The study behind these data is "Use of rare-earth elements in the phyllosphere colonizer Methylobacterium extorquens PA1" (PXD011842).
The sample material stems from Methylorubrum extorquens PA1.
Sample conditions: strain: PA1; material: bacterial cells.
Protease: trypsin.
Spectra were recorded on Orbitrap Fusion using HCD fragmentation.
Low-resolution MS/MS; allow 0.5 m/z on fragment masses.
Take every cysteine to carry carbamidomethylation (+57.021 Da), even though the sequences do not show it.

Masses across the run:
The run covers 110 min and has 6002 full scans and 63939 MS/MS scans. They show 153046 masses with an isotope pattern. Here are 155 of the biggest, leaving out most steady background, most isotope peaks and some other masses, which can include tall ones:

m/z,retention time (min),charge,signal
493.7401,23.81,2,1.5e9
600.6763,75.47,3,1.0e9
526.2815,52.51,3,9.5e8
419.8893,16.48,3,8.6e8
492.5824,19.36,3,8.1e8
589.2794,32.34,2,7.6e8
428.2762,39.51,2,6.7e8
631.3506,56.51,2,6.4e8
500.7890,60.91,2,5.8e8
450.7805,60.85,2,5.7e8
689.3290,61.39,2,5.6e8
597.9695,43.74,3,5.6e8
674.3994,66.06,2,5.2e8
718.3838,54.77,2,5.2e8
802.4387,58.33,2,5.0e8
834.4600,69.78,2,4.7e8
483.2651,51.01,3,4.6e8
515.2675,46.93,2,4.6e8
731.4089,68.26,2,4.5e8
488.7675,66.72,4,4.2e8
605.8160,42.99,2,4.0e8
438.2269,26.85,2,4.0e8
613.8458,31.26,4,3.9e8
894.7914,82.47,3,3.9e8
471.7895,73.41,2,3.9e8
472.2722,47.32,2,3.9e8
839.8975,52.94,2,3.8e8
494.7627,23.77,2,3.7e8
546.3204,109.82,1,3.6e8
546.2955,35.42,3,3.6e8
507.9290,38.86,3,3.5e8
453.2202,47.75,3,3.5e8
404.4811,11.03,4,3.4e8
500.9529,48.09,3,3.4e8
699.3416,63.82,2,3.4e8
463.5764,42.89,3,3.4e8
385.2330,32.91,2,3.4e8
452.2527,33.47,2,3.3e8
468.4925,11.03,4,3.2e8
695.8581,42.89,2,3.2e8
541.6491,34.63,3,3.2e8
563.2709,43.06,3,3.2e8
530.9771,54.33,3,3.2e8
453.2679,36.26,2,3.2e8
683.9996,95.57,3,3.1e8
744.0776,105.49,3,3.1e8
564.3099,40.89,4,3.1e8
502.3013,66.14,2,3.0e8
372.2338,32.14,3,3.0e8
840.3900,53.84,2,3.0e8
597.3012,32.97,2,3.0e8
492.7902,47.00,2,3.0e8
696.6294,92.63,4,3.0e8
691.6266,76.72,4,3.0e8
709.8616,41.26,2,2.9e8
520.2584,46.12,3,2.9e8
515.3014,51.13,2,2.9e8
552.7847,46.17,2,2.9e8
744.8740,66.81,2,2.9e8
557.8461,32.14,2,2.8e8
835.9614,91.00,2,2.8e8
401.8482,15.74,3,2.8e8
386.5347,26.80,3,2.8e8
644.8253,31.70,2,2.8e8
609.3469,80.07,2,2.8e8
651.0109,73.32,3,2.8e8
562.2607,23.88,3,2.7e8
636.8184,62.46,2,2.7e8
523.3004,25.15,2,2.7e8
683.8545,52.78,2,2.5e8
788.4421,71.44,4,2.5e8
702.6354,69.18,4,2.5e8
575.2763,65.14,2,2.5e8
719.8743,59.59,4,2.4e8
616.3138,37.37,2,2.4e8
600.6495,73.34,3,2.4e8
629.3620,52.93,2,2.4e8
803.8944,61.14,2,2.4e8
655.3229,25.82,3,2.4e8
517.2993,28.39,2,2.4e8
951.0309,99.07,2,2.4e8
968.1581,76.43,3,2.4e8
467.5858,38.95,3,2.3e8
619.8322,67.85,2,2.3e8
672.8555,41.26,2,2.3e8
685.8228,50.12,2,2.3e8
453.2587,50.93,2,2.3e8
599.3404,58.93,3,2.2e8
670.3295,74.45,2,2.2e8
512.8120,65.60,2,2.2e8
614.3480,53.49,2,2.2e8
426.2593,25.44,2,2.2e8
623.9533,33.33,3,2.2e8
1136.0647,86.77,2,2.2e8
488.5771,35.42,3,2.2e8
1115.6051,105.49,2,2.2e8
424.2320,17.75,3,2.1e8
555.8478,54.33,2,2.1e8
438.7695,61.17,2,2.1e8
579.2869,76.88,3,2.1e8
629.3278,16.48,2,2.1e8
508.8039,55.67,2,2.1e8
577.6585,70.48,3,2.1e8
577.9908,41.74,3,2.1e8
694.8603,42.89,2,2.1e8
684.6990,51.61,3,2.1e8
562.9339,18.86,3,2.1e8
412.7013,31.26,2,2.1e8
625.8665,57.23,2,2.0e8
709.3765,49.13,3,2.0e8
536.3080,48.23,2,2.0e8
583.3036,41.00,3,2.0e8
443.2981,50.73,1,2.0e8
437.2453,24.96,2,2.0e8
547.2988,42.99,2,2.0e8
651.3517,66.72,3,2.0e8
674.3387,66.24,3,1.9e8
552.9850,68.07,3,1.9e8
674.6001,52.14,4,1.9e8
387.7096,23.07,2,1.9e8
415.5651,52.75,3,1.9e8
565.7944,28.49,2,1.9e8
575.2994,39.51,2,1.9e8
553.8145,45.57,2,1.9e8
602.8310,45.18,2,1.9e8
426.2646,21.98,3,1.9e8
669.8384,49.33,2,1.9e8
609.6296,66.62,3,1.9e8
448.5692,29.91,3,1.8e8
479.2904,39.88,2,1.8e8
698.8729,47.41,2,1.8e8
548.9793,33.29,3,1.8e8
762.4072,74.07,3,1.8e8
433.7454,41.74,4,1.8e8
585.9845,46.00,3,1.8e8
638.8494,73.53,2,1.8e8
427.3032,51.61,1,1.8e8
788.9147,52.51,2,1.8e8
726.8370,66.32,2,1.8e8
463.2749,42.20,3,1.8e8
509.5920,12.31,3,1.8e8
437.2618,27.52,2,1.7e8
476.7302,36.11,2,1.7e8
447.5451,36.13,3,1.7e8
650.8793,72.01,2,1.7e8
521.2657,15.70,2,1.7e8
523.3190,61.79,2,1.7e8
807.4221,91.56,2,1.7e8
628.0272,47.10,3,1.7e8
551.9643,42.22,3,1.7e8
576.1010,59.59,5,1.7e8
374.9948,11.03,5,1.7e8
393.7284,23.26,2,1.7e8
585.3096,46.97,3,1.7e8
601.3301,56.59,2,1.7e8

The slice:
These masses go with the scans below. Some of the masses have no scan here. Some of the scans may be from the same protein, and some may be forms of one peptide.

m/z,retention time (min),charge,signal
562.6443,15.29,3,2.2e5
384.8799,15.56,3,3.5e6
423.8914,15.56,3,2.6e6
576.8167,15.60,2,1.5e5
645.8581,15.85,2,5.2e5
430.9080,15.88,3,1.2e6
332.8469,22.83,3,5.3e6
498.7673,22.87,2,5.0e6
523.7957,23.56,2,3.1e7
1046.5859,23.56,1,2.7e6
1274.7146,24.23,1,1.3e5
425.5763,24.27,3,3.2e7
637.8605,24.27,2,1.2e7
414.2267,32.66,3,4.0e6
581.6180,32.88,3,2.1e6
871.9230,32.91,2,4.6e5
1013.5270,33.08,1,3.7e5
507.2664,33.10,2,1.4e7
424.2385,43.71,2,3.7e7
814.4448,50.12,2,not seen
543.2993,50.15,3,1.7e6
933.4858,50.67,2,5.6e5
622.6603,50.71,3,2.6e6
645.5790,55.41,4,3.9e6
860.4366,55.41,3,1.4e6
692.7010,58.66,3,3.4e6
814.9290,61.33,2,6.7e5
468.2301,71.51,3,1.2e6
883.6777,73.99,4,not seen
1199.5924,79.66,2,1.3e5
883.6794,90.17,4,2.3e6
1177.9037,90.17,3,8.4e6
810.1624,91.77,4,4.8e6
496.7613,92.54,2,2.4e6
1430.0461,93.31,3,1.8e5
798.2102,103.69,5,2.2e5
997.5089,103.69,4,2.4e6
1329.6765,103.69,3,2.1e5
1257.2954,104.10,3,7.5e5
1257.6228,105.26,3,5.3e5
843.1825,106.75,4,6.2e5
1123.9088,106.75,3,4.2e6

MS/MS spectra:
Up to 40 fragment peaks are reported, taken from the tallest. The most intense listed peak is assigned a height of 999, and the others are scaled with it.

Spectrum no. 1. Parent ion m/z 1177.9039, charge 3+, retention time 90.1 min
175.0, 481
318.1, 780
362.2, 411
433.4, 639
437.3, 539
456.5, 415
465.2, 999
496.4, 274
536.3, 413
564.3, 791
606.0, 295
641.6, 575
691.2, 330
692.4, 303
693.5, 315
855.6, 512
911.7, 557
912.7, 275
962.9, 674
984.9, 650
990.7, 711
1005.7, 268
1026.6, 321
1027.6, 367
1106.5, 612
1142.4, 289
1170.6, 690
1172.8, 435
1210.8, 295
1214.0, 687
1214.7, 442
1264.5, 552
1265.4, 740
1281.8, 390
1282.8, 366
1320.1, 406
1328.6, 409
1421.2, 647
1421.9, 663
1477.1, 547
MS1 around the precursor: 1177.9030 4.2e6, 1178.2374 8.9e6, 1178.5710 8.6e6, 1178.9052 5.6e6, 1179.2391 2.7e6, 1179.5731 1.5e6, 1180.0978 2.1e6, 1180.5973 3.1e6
Peak identities:
175.0 y1 or a2
318.1 b3
465.2 b4
496.4 y4
564.3 b5
606.0 y11 2+
692.4 b6
962.9 y18 2+
1005.7 b19 2+
1026.6 y9
1106.5 b10
1210.8 y11
1214.0 y24 2+
1264.5 y25 2+
1281.8 y12
1282.8 y12 13C
1328.6 y26 2+
1421.2 y28 2+
Hits:
  AMDFVQGQQTSGASSISQWAAVAALDGTQEHLAR, probable
From: Aminotransferase (aatA, A0A1P8QV85, Methylorubrum extorquens)

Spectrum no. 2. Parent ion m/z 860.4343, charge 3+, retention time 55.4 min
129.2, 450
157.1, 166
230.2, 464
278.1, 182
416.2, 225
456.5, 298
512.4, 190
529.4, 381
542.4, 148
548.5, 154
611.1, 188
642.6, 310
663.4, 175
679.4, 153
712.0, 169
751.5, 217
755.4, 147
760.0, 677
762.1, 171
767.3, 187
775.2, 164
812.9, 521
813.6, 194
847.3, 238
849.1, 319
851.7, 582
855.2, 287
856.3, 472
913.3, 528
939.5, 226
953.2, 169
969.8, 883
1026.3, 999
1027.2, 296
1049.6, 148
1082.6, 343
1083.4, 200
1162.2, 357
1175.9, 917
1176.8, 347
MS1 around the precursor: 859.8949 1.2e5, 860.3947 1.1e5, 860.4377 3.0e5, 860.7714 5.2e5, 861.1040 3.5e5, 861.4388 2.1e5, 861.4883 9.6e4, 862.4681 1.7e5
Peak identities:
129.2 y1-H2O
230.2 b2
278.1 y2
416.2 b3
512.4 b4-NH3
529.4 b4
642.6 b5
663.4 y12 2+
775.2 b15-H2O 2+
851.7 b7-H2O
856.3 y16 2+
913.3 y17 2+
939.5 b8-NH3
969.8 y18 2+
1026.3 y19 2+
1082.6 y20 2+
1175.9 y21 2+
Hits:
  TKWIILNSPSNPSGAAYTRDEMK, probable
From: Aminotransferase (aatA, A0A1P8QV85, Methylorubrum extorquens)

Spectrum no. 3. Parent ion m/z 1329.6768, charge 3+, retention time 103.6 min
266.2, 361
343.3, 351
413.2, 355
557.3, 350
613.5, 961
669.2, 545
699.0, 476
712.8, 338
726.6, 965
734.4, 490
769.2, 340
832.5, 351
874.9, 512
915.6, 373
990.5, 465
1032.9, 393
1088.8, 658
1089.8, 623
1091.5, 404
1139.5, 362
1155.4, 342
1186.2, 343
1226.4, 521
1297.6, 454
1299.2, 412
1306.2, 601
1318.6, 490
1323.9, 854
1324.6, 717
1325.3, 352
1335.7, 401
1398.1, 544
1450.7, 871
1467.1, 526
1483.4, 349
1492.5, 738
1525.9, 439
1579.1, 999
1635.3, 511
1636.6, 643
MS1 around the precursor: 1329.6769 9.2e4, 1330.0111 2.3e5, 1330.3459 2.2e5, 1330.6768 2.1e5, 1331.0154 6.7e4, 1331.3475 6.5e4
Peak identities:
613.5 y12 2+
669.2 y6
726.6 y7
832.5 b8
1032.9 y21 2+
1088.8 y11
1091.5 b11
1323.9 prec-H2O 3+
1324.6 y13
1450.7 b28 2+
1635.3 y32 2+
Hits:
  TTETGKTIGSDQDFVTELLQAEGVAAVHGSAFGLGPNLR, probable
From: Aminotransferase (aatA, A0A1P8QV85, Methylorubrum extorquens)

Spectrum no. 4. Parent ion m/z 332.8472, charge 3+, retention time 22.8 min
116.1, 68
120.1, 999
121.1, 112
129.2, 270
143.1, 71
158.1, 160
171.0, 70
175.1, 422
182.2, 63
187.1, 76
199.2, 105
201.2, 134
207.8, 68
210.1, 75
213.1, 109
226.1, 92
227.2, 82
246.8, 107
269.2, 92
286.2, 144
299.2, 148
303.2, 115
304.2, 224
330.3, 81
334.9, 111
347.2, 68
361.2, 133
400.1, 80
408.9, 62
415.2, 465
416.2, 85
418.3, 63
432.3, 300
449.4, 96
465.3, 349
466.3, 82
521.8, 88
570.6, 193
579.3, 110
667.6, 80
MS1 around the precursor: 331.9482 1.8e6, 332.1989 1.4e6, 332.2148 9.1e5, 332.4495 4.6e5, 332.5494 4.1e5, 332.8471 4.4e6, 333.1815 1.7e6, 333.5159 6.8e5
Peak identities:
120.1 imm. F
158.1 y1-NH3
175.1 y1
210.1 b4 2+
286.2 y2-H2O
304.2 y2
330.3 b3-NH3
361.2 y6 2+
415.2 y3-NH3
416.2 y3-NH3 13C
418.3 b4
432.3 y3
579.3 y4
Hits:
  FKAAFQER, secure
From: Aminotransferase (aatA, A0A1P8QV85, Methylorubrum extorquens)

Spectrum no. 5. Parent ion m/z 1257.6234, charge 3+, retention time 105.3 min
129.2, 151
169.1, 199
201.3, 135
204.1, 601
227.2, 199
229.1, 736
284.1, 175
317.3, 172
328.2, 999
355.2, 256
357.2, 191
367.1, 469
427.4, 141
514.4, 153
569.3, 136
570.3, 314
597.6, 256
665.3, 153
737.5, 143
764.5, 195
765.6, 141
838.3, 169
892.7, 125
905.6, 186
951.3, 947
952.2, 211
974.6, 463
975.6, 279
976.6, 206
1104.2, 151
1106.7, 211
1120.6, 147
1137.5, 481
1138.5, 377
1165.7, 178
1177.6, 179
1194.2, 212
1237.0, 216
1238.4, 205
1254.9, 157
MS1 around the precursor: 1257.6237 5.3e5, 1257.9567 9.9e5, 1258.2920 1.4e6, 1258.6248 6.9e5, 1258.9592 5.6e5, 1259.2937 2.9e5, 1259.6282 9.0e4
Peak identities:
129.2 y1-H2O
201.3 a2
204.1 y2
229.1 b2
317.3 y3
328.2 b3
427.4 b4
514.4 b5
569.3 y10 2+
838.3 b15 2+ or y15 2+
951.3 y17 2+
974.6 y9
975.6 y9 13C
1104.2 b21-H2O 2+
1137.5 y10
1138.5 y10 13C
1177.6 b22-H2O 2+
Hits:
  DLVVSMLNQTN(deam)GLKCPVPEGAFYVYPSCAELIGK, uncertain
  DLVVSMLN(deam)QTNGLKCPVPEGAFYVYPSCAELIGK, outside chance
Too few site-determining ions to place the modification firmly.
From: Aminotransferase (aatA, A0A1P8QV85, Methylorubrum extorquens), if the peptide is right

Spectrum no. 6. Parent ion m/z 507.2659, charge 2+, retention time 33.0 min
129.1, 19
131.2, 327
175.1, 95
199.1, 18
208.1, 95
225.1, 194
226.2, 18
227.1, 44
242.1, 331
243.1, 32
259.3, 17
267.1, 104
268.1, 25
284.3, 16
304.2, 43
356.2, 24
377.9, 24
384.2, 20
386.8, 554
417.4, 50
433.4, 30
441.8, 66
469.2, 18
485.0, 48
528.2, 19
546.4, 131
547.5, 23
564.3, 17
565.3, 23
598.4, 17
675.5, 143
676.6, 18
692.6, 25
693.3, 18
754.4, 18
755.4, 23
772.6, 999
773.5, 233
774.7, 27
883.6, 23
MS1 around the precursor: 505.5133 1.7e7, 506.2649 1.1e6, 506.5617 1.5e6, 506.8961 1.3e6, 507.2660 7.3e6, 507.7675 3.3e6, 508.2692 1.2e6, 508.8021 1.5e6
Peak identities:
175.1 y1
225.1 b2-NH3
242.1 b2
304.2 y2
377.9 y6-H2O 2+
386.8 y6 2+
417.4 y3
441.8 y7-H2O 2+
546.4 y4
547.5 y4 13C
675.5 y5
676.6 y5 13C
692.6 b6-H2O
755.4 y6-NH3
772.6 y6
773.5 y6 13C
883.6 y7-NH3
Hits:
  LQPEELER, secure
From: Aminotransferase (aatA, A0A1P8QV85, Methylorubrum extorquens)

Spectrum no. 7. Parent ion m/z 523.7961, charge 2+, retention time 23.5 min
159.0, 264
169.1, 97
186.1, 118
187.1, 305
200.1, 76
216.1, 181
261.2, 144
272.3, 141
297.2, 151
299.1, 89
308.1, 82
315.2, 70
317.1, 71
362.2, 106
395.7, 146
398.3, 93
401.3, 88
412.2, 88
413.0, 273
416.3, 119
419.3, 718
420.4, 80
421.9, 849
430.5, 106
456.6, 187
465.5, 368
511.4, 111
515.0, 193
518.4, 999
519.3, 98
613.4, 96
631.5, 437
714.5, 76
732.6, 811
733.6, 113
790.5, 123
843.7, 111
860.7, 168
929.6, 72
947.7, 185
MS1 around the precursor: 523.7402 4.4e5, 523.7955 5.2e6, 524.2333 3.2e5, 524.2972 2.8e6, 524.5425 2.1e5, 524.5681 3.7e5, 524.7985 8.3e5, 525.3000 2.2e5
Peak identities:
187.1 b2
261.2 y3
297.2 b3-H2O
315.2 b3
362.2 y4
398.3 b4-H2O
401.3 y5-H2O
416.3 b4
419.3 y5
420.4 y5 13C
421.9 y9-H2O 2+
465.5 y10-H2O 2+
511.4 b5-H2O
515.0 prec-H2O 2+
518.4 y6
519.3 y6 13C
631.5 y7
714.5 y8-H2O
732.6 y8
733.6 y8 13C
843.7 b9
860.7 y9
929.6 y10-H2O
947.7 y10
Hits:
  VSQTIVGTGGK, secure
From: Aminotransferase (aatA, A0A1P8QV85, Methylorubrum extorquens)

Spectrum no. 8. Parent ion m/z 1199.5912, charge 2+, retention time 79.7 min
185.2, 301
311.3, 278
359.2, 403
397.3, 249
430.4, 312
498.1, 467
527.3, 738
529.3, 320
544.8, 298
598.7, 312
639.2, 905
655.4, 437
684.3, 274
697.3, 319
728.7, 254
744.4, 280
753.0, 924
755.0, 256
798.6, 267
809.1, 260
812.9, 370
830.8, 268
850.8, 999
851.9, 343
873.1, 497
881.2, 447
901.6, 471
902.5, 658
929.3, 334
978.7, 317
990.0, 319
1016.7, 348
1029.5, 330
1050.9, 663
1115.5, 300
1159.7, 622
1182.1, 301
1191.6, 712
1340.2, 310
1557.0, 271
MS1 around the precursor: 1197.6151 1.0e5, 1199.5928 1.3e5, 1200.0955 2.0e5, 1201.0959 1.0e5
Peak identities:
397.3 y3
430.4 b5
529.3 b6
901.6 a10
929.3 b10
1557.0 y14
Hits:
  ASGVDVISLSVGEPDFDTPDHIK, uncertain
From: Aminotransferase (aatA, A0A1P8QV85, Methylorubrum extorquens), if the peptide is right

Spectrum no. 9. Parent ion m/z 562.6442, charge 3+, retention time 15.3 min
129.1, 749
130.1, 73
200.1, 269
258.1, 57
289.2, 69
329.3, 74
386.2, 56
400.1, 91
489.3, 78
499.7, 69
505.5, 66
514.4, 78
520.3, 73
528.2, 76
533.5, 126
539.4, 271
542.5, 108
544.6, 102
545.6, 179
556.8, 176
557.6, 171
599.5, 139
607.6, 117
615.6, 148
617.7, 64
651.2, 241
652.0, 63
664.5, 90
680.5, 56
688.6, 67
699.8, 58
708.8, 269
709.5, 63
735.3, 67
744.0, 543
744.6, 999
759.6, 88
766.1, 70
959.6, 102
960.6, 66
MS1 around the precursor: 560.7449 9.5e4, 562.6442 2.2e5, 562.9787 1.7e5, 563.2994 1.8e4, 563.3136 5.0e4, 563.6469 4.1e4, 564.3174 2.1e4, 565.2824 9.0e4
Peak identities:
129.1 y1-H2O
200.1 y2-H2O
258.1 b4 2+
289.2 y3
400.1 b7 2+
556.8 prec-H2O 3+
615.6 y7
664.5 y13 2+
Hits:
  QMVRGLLWSPAASAAK, outside chance
From: Putative flagellar hook length determination protein (TK0001_1365, A0A2N9AKT9, Methylorubrum extorquens), if the peptide is right

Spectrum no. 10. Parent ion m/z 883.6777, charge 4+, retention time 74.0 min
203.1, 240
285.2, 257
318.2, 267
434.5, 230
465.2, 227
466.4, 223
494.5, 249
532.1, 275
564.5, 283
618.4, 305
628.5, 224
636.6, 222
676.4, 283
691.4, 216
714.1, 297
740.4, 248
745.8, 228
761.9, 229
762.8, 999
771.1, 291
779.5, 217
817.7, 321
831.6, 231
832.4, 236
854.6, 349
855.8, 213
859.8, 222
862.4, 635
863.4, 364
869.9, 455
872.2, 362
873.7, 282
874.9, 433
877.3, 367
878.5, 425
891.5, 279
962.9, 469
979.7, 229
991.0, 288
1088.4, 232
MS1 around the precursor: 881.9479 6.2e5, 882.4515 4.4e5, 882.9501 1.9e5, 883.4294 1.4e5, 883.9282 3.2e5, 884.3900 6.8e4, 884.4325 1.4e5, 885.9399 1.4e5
Same neutral mass as scan 1, in a different charge state, but 16 min earlier. Shared peaks include scan 1's b3, b4 and y18 2+.
Peak identities:
203.1 b2
318.2 b3
465.2 b4
854.6 y7
877.3 b8
962.9 y18 2+
Hits:
  AMDFVQGQQTSGASSISQWAAVAALDGTQEHLAR, probable
From: Aminotransferase (aatA, A0A1P8QV85, Methylorubrum extorquens)

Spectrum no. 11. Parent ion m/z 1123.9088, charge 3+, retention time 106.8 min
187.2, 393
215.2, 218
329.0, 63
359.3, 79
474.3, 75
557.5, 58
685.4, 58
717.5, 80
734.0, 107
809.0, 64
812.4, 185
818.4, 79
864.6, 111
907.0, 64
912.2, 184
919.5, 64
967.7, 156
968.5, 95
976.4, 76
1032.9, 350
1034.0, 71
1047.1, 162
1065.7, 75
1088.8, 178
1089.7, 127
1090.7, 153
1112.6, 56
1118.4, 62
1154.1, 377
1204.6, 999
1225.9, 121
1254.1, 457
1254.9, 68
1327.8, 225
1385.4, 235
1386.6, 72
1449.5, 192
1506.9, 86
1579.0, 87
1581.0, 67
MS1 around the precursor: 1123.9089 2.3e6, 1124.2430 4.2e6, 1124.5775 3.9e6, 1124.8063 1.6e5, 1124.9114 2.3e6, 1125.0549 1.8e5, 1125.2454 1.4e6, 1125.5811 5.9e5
Compared with scan 3, the neutral mass is about 617.30 Da lighter. Recurring here: that scan's y11 and y21 2+. Shifted by that mass: that scan's b11 to 474.3 (b5 here).
Peak identities:
187.2 a2
359.3 b4
474.3 b5
717.5 b7
734.0 y15 2+
812.4 y17 2+
864.6 b8
912.2 y19 2+
976.4 y20 2+
1032.9 y21 2+
1088.8 y11
1089.7 y11 13C
1090.7 y32 3+
1204.6 y24 2+
1225.9 y12
1254.1 y25 2+
Hits:
  TIGSDQDFVTELLQAEGVAAVHGSAFGLGPNLR, probable
From: Aminotransferase (aatA, A0A1P8QV85, Methylorubrum extorquens)

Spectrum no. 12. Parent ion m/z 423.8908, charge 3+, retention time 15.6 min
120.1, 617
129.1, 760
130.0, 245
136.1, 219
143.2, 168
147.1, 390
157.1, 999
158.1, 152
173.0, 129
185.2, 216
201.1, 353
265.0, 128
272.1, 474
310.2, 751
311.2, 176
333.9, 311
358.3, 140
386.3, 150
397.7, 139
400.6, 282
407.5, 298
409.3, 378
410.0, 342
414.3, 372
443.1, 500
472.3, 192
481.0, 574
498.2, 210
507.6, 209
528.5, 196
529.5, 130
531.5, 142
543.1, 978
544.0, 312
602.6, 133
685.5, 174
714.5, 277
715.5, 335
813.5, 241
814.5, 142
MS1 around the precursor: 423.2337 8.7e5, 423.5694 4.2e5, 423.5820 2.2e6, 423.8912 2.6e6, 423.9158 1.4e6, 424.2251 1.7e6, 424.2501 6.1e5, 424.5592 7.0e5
Peak identities:
120.1 imm. F
129.1 y1-H2O
136.1 imm. Y
147.1 y1
310.2 y2
414.3 b3-H2O or b7-H2O 2+
481.0 b8 2+
498.2 y8 2+
Hits:
  FKRENGLDYK, outside chance
From: Aminotransferase (aatA, A0A1P8QV85, Methylorubrum extorquens), if the peptide is right

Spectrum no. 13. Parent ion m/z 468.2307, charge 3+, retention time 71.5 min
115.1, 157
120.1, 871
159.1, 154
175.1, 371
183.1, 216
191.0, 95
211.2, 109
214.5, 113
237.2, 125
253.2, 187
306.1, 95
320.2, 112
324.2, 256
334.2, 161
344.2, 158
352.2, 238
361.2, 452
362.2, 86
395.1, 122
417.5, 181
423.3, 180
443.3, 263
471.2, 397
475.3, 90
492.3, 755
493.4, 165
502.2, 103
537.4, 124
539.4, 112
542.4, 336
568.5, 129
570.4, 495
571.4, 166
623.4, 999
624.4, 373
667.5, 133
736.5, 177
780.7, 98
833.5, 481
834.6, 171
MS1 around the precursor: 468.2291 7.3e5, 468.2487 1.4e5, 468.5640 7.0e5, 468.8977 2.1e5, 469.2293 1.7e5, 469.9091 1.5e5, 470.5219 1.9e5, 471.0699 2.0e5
Peak identities:
120.1 imm. F
159.1 imm. W
175.1 y1
306.1 a3
334.2 b3 or b6 2+
361.2 y2
362.2 y2 13C
417.5 y6 2+
471.2 b4
492.3 y3
493.4 y3 13C
570.4 b5
571.4 b5 13C
623.4 y4
624.4 y4 13C
667.5 b6
736.5 y5
833.5 y6
834.6 y6 13C
Hits:
  FADHVPLMMWR, secure
From: histidine kinase (KEC54_02095, A0AAX3WIP0, Methylorubrum extorquens)

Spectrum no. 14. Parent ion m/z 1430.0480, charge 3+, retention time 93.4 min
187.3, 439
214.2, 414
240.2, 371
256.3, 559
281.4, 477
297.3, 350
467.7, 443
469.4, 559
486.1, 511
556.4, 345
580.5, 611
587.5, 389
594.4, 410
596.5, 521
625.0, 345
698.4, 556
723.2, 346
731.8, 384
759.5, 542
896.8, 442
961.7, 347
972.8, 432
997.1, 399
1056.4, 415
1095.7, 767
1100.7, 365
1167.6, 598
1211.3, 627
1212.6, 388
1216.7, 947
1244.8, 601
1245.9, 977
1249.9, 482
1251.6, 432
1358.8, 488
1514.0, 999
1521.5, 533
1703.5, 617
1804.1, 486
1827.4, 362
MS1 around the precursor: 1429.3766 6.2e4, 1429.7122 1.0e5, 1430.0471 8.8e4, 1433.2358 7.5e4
Peak identities: none made
Hits: unknown

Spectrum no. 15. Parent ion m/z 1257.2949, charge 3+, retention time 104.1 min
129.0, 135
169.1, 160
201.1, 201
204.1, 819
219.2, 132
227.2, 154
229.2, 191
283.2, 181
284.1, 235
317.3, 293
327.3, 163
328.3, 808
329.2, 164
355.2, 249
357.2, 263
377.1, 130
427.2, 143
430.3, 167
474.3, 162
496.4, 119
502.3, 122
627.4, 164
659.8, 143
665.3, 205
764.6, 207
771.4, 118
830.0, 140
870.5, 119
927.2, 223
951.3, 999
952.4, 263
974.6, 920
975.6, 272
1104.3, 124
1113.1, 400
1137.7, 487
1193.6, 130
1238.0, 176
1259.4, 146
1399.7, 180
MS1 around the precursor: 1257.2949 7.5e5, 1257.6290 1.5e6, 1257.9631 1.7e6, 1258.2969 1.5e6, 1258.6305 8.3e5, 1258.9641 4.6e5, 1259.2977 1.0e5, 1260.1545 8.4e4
Peak identities:
201.1 a2
204.1 y2
229.2 b2
317.3 y3
328.3 b3
427.2 b4
430.3 y4
496.4 b5-H2O
627.4 b6-H2O
951.3 y17 2+
974.6 y9
975.6 y9 13C
1137.7 y10
1399.7 y12
Hits:
  DLVVSMLNQTNGLKCPVPEGAFYVYPSCAELIGK, probable
From: Aminotransferase (aatA, A0A1P8QV85, Methylorubrum extorquens)

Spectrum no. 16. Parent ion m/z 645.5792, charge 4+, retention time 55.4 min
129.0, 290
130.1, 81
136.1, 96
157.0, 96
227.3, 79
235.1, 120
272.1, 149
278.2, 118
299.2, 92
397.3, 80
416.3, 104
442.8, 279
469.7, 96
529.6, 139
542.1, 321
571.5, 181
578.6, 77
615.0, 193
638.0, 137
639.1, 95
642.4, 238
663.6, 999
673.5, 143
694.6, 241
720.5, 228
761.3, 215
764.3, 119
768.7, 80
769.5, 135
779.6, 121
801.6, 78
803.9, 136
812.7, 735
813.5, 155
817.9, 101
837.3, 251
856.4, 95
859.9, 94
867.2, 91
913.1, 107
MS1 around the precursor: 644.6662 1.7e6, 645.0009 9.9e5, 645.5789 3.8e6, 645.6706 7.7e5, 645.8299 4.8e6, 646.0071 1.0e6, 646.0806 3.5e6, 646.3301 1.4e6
The same neutral mass as scan 2, in a different charge state and at about the same time. Shared peaks include that scan's b3, b5, y2, y12 2+ and y17 2+.
Peak identities:
136.1 imm. Y
278.2 y2
416.3 b3
442.8 y12 3+
542.1 y15 3+
615.0 y11 2+
642.4 b5
663.6 y12 2+
764.3 y14 2+
812.7 y15 2+
913.1 y17 2+
Hits:
  TKWIILNSPSNPSGAAYTRDEMK, secure
From: Aminotransferase (aatA, A0A1P8QV85, Methylorubrum extorquens)

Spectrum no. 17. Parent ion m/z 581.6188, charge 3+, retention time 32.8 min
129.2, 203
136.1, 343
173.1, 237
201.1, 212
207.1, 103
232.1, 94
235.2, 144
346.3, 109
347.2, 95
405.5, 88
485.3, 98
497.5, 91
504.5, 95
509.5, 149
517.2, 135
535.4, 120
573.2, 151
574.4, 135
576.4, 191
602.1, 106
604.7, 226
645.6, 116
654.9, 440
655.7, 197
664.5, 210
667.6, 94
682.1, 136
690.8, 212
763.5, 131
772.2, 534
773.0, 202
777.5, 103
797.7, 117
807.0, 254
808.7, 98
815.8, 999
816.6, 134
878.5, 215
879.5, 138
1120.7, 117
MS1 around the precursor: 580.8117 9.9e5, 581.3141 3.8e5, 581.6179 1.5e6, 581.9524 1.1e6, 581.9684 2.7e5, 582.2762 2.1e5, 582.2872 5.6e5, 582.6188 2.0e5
Peak identities:
136.1 imm. Y
173.1 a2
201.1 b2
346.3 b3-H2O
535.4 y4
604.7 y10 2+
654.9 y11 2+
664.5 y5
690.8 y12 2+
772.2 y13 2+
777.5 y6
815.8 y14 2+
878.5 y7
879.5 y7 13C
1120.7 y9
Hits:
  ISYATSNKTLEEACR, secure
From: Aminotransferase (aatA, A0A1P8QV85, Methylorubrum extorquens)

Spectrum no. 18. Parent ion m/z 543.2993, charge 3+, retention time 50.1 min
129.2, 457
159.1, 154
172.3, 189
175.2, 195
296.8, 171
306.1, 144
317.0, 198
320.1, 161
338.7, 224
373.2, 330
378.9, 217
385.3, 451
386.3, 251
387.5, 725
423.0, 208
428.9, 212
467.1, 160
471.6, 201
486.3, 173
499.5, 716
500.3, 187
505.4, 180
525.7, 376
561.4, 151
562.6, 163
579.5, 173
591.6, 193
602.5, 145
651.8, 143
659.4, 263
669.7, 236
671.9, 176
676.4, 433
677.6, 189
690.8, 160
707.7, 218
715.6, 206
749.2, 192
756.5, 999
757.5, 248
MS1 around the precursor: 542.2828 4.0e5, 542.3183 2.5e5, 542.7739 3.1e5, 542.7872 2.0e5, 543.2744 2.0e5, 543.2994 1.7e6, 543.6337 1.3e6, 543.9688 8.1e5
Peak identities:
159.1 a2
175.2 y1
338.7 b6 2+
385.3 y3
387.5 b7 2+
499.5 y4
500.3 y4 13C
525.7 y10 2+
561.4 b5-H2O
659.4 b6-NH3
676.4 b6
677.6 b6 13C
756.5 y7
757.5 y7 13C
Hits:
  GETKYPPVSGINPLR, secure
From: Aminotransferase (aatA, A0A1P8QV85, Methylorubrum extorquens)

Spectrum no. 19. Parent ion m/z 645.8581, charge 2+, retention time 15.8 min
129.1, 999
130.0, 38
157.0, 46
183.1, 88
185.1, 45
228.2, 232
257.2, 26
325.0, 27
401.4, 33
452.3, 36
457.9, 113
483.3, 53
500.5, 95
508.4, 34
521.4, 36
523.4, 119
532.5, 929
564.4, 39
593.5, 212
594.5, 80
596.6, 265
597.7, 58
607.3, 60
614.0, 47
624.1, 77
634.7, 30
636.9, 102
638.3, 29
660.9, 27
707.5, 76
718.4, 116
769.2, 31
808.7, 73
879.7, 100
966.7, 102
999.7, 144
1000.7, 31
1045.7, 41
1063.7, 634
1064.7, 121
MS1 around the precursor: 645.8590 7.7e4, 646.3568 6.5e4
Peak identities:
228.2 b2
483.3 b5
523.4 y4
532.5 y10 2+
594.5 y5
596.6 y11 2+
636.9 prec-H2O 2+
707.5 y6
808.7 y7
879.7 y8
966.7 y9
999.7 b10-NH3
1000.7 b10-NH3 13C
1045.7 y10-H2O
1063.7 y10
1064.7 y10 13C
Hits:
  VKPSATIAM(ox)TQK, secure
From: Aminotransferase (aatA, A0A1P8QV85, Methylorubrum extorquens)

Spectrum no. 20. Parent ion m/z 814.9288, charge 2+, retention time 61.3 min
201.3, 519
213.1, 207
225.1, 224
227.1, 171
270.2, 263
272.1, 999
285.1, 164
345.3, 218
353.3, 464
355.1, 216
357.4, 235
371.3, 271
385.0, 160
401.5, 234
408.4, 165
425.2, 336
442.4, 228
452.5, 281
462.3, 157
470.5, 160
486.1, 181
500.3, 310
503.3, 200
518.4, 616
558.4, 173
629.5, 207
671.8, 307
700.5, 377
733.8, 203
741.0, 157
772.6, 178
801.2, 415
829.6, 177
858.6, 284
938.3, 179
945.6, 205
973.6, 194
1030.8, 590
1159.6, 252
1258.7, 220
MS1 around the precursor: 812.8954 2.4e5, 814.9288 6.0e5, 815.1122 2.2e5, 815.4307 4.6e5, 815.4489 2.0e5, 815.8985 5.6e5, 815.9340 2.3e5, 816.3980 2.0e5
Peak identities:
270.2 b3
272.1 y2
353.3 b4-H2O
371.3 b4
401.5 y3
442.4 a5
452.5 b5-H2O
470.5 b5
500.3 y4
700.5 y6
801.2 y7
858.6 y8
973.6 y9
1030.8 y10
1159.6 y11
1258.7 y12
Hits:
  IGVTVEGDGTSLVEPR, secure
From: histidine kinase (KEC54_02095, A0AAX3WIP0, Methylorubrum extorquens)

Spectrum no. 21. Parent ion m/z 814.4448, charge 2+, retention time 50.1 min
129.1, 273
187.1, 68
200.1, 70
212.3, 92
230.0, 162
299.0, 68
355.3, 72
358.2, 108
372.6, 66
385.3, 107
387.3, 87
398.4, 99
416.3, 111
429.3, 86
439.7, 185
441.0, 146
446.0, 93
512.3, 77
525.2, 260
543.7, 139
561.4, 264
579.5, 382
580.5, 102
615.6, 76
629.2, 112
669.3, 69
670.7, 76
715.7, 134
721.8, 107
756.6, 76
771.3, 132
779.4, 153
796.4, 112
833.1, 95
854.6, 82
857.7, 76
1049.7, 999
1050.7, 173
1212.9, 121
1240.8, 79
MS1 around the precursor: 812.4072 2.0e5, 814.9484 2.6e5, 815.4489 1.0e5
Peak identities:
187.1 b2
385.3 y3
387.3 b7 2+
398.4 b4-H2O
416.3 b4
561.4 b5-H2O
579.5 b5
580.5 b5 13C
669.3 y6
721.8 y13 2+
854.6 b8-H2O
1049.7 y10
1050.7 y10 13C
1212.9 y11
Hits:
  GETKYPPVSGINPLR, secure
From: Aminotransferase (aatA, A0A1P8QV85, Methylorubrum extorquens)

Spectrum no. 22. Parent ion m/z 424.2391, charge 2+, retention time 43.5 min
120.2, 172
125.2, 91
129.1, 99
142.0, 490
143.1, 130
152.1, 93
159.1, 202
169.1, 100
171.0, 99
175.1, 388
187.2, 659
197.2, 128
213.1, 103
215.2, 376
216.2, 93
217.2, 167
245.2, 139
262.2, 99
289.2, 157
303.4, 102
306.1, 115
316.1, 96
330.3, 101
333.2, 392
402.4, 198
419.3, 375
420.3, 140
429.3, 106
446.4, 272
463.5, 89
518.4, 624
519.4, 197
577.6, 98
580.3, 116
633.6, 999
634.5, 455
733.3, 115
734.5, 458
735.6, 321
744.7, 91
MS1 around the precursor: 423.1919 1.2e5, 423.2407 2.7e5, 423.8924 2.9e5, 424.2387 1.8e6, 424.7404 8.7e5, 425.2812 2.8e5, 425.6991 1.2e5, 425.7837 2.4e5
Peak identities:
175.1 y1
187.2 a2
197.2 b2-H2O
215.2 b2
289.2 y2-NH3
306.1 y2
330.3 b3
419.3 y3
420.3 y3 13C
429.3 b4
518.4 y4
519.4 y4 13C
633.6 y5
634.5 y5 13C
734.5 y6
Hits:
  ITDVLMR, secure
From: Aminotransferase (aatA, A0A1P8QV85, Methylorubrum extorquens)

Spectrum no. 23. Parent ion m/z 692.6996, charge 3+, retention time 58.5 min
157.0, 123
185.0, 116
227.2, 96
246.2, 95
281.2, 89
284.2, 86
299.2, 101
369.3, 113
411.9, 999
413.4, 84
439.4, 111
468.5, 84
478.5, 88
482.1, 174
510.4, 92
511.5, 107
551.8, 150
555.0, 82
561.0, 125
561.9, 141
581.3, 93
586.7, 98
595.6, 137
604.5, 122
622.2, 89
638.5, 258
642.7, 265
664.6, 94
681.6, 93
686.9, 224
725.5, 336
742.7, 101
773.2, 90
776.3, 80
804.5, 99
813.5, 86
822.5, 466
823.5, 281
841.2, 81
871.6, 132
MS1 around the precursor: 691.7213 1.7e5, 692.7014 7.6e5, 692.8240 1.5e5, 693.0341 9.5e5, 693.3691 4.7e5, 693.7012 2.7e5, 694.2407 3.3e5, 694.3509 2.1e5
Relative to scan 2, the neutral mass is about 503.20 Da lighter. The peaks in common include scan 2's b5. Moved by the same mass, divided by the ion's charge: scan 2's y12 2+ to 411.9 (y8 2+ here), y16 2+ to 604.5 (y12 2+ here).
Peak identities:
411.9 y8 2+
439.4 y3
510.4 y4
511.5 b4-H2O
561.0 y11 2+
581.3 y5
604.5 y12 2+
638.5 y6
642.7 b5
686.9 prec-H2O 3+
725.5 y7
804.5 y8-H2O
822.5 y8
823.5 y8 13C
Hits:
  TKWIILNSPSNPSGAAYTR, secure
From: Aminotransferase (aatA, A0A1P8QV85, Methylorubrum extorquens)

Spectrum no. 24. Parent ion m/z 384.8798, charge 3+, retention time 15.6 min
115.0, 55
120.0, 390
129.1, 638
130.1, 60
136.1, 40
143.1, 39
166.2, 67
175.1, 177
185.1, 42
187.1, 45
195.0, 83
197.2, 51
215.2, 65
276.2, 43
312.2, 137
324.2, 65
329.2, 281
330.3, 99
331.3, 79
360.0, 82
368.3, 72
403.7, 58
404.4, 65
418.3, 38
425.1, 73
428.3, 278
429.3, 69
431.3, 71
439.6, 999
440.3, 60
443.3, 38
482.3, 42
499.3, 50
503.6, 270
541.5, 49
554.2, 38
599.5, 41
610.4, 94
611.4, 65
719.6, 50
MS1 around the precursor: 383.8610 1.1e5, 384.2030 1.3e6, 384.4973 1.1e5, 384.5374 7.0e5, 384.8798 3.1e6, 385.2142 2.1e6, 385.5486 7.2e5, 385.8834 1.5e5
Compared with scan 4, this peptide measures about 156.10 Da heavier. The peaks in common include that scan's b4 and y1. Moved by the same mass, divided by the ion's charge: that scan's y6 2+ to 439.6 (y7 2+ here).
Peak identities:
120.0 imm. F
175.1 y1
276.2 b2
329.2 b3-H2O
368.3 y5 2+
403.7 y6 2+
418.3 b4
439.6 y7 2+
443.3 y3-NH3
503.6 y8 2+
Hits:
  FKAAFQERR, probable
From: Aminotransferase (aatA, A0A1P8QV85, Methylorubrum extorquens)

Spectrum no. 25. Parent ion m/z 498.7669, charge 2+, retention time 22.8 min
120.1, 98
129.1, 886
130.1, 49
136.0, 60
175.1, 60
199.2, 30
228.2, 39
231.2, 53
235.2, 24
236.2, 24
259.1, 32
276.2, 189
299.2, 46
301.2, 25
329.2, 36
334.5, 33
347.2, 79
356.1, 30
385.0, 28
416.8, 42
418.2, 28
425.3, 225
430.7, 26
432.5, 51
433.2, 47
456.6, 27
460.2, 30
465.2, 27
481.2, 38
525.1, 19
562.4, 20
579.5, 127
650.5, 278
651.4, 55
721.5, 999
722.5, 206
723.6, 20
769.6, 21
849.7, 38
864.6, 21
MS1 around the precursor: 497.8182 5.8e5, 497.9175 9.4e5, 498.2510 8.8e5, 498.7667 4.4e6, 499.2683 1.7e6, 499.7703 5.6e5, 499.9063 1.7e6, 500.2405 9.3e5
The same neutral mass as scan 4, at another charge and at about the same time. The peaks in common include scan 4's b4, y1, y3 and y4.
Peak identities:
175.1 y1
276.2 b2
329.2 b3-H2O
418.2 b4
425.3 y7 2+
432.5 y3
562.4 y4-NH3
579.5 y4
650.5 y5
651.4 y5 13C
721.5 y6
722.5 y6 13C
849.7 y7
Hits:
  FKAAFQER, secure
From: Aminotransferase (aatA, A0A1P8QV85, Methylorubrum extorquens)

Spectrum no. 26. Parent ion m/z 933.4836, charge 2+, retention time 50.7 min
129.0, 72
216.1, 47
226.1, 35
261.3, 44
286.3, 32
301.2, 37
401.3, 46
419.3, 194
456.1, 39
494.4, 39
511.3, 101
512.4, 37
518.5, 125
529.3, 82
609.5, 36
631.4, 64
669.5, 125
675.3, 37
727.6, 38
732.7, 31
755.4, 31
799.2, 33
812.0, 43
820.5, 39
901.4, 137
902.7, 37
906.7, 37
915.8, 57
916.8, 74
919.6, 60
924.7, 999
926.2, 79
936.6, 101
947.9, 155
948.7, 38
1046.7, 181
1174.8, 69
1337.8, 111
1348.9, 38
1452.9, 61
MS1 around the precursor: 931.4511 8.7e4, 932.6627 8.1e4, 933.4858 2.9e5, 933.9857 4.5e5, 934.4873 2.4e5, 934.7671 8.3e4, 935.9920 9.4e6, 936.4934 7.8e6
Against scan 7, the neutral mass is about 819.38 Da heavier. Shared peaks include that scan's y3, y5, y6, y7 and y8.
Peak identities:
216.1 a2
226.1 b2-H2O
261.3 y3
301.2 b3
401.3 y5-H2O
419.3 y5
511.3 b5-H2O
518.5 y6
529.3 b5
631.4 y7
669.5 y13 2+
675.3 b6-NH3
732.7 y8
812.0 y16 2+
820.5 b7
901.4 b8-H2O
919.6 b8
924.7 prec-H2O 2+
1046.7 y11
1174.8 y12
1337.8 y13
1348.9 b12
1452.9 y14
Hits:
  ENGLDYKVSQTIVGTGGK, secure
From: Aminotransferase (aatA, A0A1P8QV85, Methylorubrum extorquens)

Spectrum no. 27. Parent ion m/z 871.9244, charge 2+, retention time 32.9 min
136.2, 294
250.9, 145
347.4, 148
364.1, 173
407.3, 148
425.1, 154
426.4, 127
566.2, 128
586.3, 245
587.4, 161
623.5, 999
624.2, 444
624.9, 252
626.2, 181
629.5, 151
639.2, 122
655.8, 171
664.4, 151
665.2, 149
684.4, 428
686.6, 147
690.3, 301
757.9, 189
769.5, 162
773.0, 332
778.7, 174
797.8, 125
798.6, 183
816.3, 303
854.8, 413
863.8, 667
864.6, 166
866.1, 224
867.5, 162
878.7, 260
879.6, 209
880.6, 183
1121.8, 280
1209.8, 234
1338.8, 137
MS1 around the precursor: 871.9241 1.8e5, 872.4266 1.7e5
Same neutral mass as scan 17, at another charge and at about the same time. Shared peaks include scan 17's y5, y7 and y12 2+.
Peak identities:
136.2 imm. Y
364.1 b3
407.3 a4
623.5 b6
664.4 y5
690.3 y12 2+
878.7 y7
Hits:
  ISYATSNKTLEEACR, probable
From: Aminotransferase (aatA, A0A1P8QV85, Methylorubrum extorquens)

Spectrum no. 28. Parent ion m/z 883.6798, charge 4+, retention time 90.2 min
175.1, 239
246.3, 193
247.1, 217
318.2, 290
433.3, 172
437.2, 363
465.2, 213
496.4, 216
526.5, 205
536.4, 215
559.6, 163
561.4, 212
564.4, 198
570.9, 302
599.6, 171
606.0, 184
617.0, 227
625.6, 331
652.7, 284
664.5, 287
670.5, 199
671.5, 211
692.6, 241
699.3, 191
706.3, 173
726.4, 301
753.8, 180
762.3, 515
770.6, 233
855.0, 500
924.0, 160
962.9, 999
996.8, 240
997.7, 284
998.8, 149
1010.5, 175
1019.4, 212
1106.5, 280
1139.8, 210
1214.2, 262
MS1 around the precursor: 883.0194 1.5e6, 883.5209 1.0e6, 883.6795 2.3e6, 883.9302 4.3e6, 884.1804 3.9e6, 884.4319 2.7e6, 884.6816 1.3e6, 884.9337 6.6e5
Same neutral mass as scan 1, in a different charge state and at about the same time. The peaks in common include that scan's b3, b4, b5, b6, y4, y11 2+ and y18 2+.
Peak identities:
175.1 y1 or a2
246.3 y2
318.2 b3
437.2 a4
465.2 b4
496.4 y4
536.4 a5
564.4 b5
606.0 y11 2+
625.6 y5
664.5 a6
692.6 b6
726.4 y14 2+
762.3 y15 2+
855.0 y16 2+
962.9 y18 2+
996.8 b19-H2O 2+
1019.4 y19 2+
1106.5 b10 or y21 2+
1139.8 y10
Hits:
  AMDFVQGQQTSGASSISQWAAVAALDGTQEHLAR, secure
From: Aminotransferase (aatA, A0A1P8QV85, Methylorubrum extorquens)

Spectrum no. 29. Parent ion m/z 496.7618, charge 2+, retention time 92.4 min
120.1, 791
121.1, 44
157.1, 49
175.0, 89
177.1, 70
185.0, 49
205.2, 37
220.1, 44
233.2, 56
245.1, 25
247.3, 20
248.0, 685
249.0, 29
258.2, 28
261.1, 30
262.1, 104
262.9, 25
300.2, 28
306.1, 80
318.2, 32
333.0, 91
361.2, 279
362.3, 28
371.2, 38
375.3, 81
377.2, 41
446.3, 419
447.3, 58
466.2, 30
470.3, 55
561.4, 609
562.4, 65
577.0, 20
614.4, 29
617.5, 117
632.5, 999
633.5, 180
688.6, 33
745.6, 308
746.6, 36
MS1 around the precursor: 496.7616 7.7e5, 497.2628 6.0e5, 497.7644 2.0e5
Peak identities:
120.1 imm. F
157.1 y1-H2O
175.0 y1
220.1 a2
245.1 y2-NH3
248.0 b2
262.1 y2
333.0 a3
361.2 b3
362.3 b3 13C
375.3 y3
446.3 y4
447.3 y4 13C
561.4 y5
562.4 y5 13C
614.4 y6-H2O
632.5 y6
633.5 y6 13C
745.6 y7
746.6 y7 13C
Hits:
  (carb)-GFLADALSR, probable
From: Aminotransferase (aatA, A0A1P8QV85, Methylorubrum extorquens)

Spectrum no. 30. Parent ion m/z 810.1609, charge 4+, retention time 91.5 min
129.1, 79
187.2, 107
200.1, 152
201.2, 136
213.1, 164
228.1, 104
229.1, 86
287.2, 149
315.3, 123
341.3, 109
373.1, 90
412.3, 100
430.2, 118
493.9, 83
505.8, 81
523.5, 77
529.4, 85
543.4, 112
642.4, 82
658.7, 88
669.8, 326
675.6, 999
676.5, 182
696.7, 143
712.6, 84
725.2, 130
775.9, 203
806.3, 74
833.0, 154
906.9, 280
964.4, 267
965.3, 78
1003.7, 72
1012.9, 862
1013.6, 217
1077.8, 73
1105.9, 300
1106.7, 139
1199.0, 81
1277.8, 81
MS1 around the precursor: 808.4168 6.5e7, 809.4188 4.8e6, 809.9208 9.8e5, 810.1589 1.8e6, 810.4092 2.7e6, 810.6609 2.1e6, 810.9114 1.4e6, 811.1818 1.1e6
Peak identities:
287.2 a4
315.3 b4
341.3 y3-H2O
412.3 b5-H2O
430.2 b5
493.9 y9 2+
529.4 b6
543.4 b12 2+
642.4 b7
669.8 y18-H2O 3+ or y18-NH3 3+
675.6 y18 3+
725.2 y13 2+
833.0 y15 2+
906.9 y16 2+
964.4 y17 2+
1003.7 y18-H2O 2+
1012.9 y18 2+
1105.9 y20 2+
1199.0 y22 2+
Hits:
  ASGVDVISLSVGEPDFDTPDHIKEAAIDAIR, secure
From: Aminotransferase (aatA, A0A1P8QV85, Methylorubrum extorquens)

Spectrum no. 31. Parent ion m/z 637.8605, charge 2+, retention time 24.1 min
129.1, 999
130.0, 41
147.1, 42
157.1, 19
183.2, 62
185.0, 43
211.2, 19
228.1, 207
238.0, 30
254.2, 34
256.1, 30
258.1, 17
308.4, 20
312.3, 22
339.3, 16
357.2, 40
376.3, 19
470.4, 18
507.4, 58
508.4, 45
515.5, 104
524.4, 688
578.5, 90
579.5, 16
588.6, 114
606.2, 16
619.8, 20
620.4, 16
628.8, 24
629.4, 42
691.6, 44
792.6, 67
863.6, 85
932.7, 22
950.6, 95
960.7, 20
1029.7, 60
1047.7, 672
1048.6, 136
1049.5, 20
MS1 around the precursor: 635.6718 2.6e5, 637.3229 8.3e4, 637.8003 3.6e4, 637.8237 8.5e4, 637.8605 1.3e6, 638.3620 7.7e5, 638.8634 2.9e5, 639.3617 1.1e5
Against scan 19, the neutral mass is about 16.00 Da lighter. Shared peaks include that scan's b2. Shifted by that mass: that scan's y4 to 507.4, y5 to 578.5, y6 to 691.6, y7 to 792.6, y8 to 863.6.
Peak identities:
147.1 y1
228.1 b2
308.4 b3-NH3
376.3 y3
507.4 y4
515.5 y10-H2O 2+
524.4 y10 2+
578.5 y5
579.5 y5 13C
588.6 y11 2+
691.6 y6
792.6 y7
863.6 y8
932.7 y9-H2O
950.6 y9
1029.7 y10-H2O
1047.7 y10
1048.6 y10 13C
Hits:
  VKPSATIAMTQK, secure
From: Aminotransferase (aatA, A0A1P8QV85, Methylorubrum extorquens)

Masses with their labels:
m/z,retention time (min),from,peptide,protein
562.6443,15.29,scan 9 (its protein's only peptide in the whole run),QMVRGLLWSPAASAAK (only a guess),"Putative flagellar hook length determination protein (A0A2N9AKT9), if the peptide is right (rests on one peptide)"
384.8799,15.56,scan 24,FKAAFQERR,aatA
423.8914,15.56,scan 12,FKRENGLDYK (only a guess),"aatA, if the peptide is right"
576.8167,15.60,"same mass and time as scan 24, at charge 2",FKAAFQERR,aatA
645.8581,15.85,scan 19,VKPSATIAM(ox)TQK,aatA
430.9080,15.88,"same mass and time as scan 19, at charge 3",VKPSATIAM(ox)TQK,aatA
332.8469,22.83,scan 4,FKAAFQER,aatA
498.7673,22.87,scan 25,FKAAFQER,aatA
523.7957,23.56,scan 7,VSQTIVGTGGK,aatA
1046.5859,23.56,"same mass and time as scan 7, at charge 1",VSQTIVGTGGK,aatA
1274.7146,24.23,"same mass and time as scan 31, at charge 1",VKPSATIAMTQK,aatA
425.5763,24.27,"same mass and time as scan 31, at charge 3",VKPSATIAMTQK,aatA
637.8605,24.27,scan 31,VKPSATIAMTQK,aatA
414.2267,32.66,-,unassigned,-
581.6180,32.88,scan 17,ISYATSNKTLEEACR,aatA
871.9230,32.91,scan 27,ISYATSNKTLEEACR,aatA
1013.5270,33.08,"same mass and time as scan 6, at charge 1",LQPEELER,aatA
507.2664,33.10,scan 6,LQPEELER,aatA
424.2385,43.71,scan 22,ITDVLMR,aatA
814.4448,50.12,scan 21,GETKYPPVSGINPLR,aatA
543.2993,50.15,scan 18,GETKYPPVSGINPLR,aatA
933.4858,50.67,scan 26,ENGLDYKVSQTIVGTGGK,aatA
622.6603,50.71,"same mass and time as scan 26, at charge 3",ENGLDYKVSQTIVGTGGK,aatA
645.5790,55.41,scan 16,TKWIILNSPSNPSGAAYTRDEMK,aatA
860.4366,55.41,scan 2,TKWIILNSPSNPSGAAYTRDEMK,aatA
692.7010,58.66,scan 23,TKWIILNSPSNPSGAAYTR,aatA
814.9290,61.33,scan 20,IGVTVEGDGTSLVEPR,histidine kinase (A0AAX3WIP0)
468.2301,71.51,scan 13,FADHVPLMMWR,histidine kinase (A0AAX3WIP0)
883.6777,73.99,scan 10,AMDFVQGQQTSGASSISQWAAVAALDGTQEHLAR,aatA
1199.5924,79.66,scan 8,ASGVDVISLSVGEPDFDTPDHIK (uncertain),"aatA, if the peptide is right"
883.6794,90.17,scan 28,AMDFVQGQQTSGASSISQWAAVAALDGTQEHLAR,aatA
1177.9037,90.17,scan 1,AMDFVQGQQTSGASSISQWAAVAALDGTQEHLAR,aatA
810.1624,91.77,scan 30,ASGVDVISLSVGEPDFDTPDHIKEAAIDAIR,aatA
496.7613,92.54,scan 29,(carb)-GFLADALSR,aatA
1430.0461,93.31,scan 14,unassigned,-
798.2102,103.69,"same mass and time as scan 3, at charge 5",TTETGKTIGSDQDFVTELLQAEGVAAVHGSAFGLGPNLR,aatA
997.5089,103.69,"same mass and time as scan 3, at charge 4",TTETGKTIGSDQDFVTELLQAEGVAAVHGSAFGLGPNLR,aatA
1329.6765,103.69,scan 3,TTETGKTIGSDQDFVTELLQAEGVAAVHGSAFGLGPNLR,aatA
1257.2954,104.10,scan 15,DLVVSMLNQTNGLKCPVPEGAFYVYPSCAELIGK,aatA
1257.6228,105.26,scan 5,DLVVSMLNQTN(deam)GLKCPVPEGAFYVYPSCAELIGK (uncertain),"aatA, if the peptide is right"
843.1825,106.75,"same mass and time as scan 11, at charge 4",TIGSDQDFVTELLQAEGVAAVHGSAFGLGPNLR,aatA
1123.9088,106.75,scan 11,TIGSDQDFVTELLQAEGVAAVHGSAFGLGPNLR,aatA

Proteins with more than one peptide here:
- Scans 1, 2, 3, 4, 6, 7, 10, 11, 15, 16, 17, 18, 19, 21, 22, 23, 24, 25, 26, 27, 28, 29, 30 and 31: 17 peptides of Aminotransferase (aatA, A0A1P8QV85, Methylorubrum extorquens). These scans cover residues 2-22, 28-58, 60-74, 84-101, 152-159, 165-187, 189-195 and 260-390 of its 400 residues. Scans 5, 8 and 12 may belong here too.
- Scans 13 and 20: 2 peptides of histidine kinase (KEC54_02095, A0AAX3WIP0, Methylorubrum extorquens). These scans cover residues 29-39 and 236-251 of its 359 residues.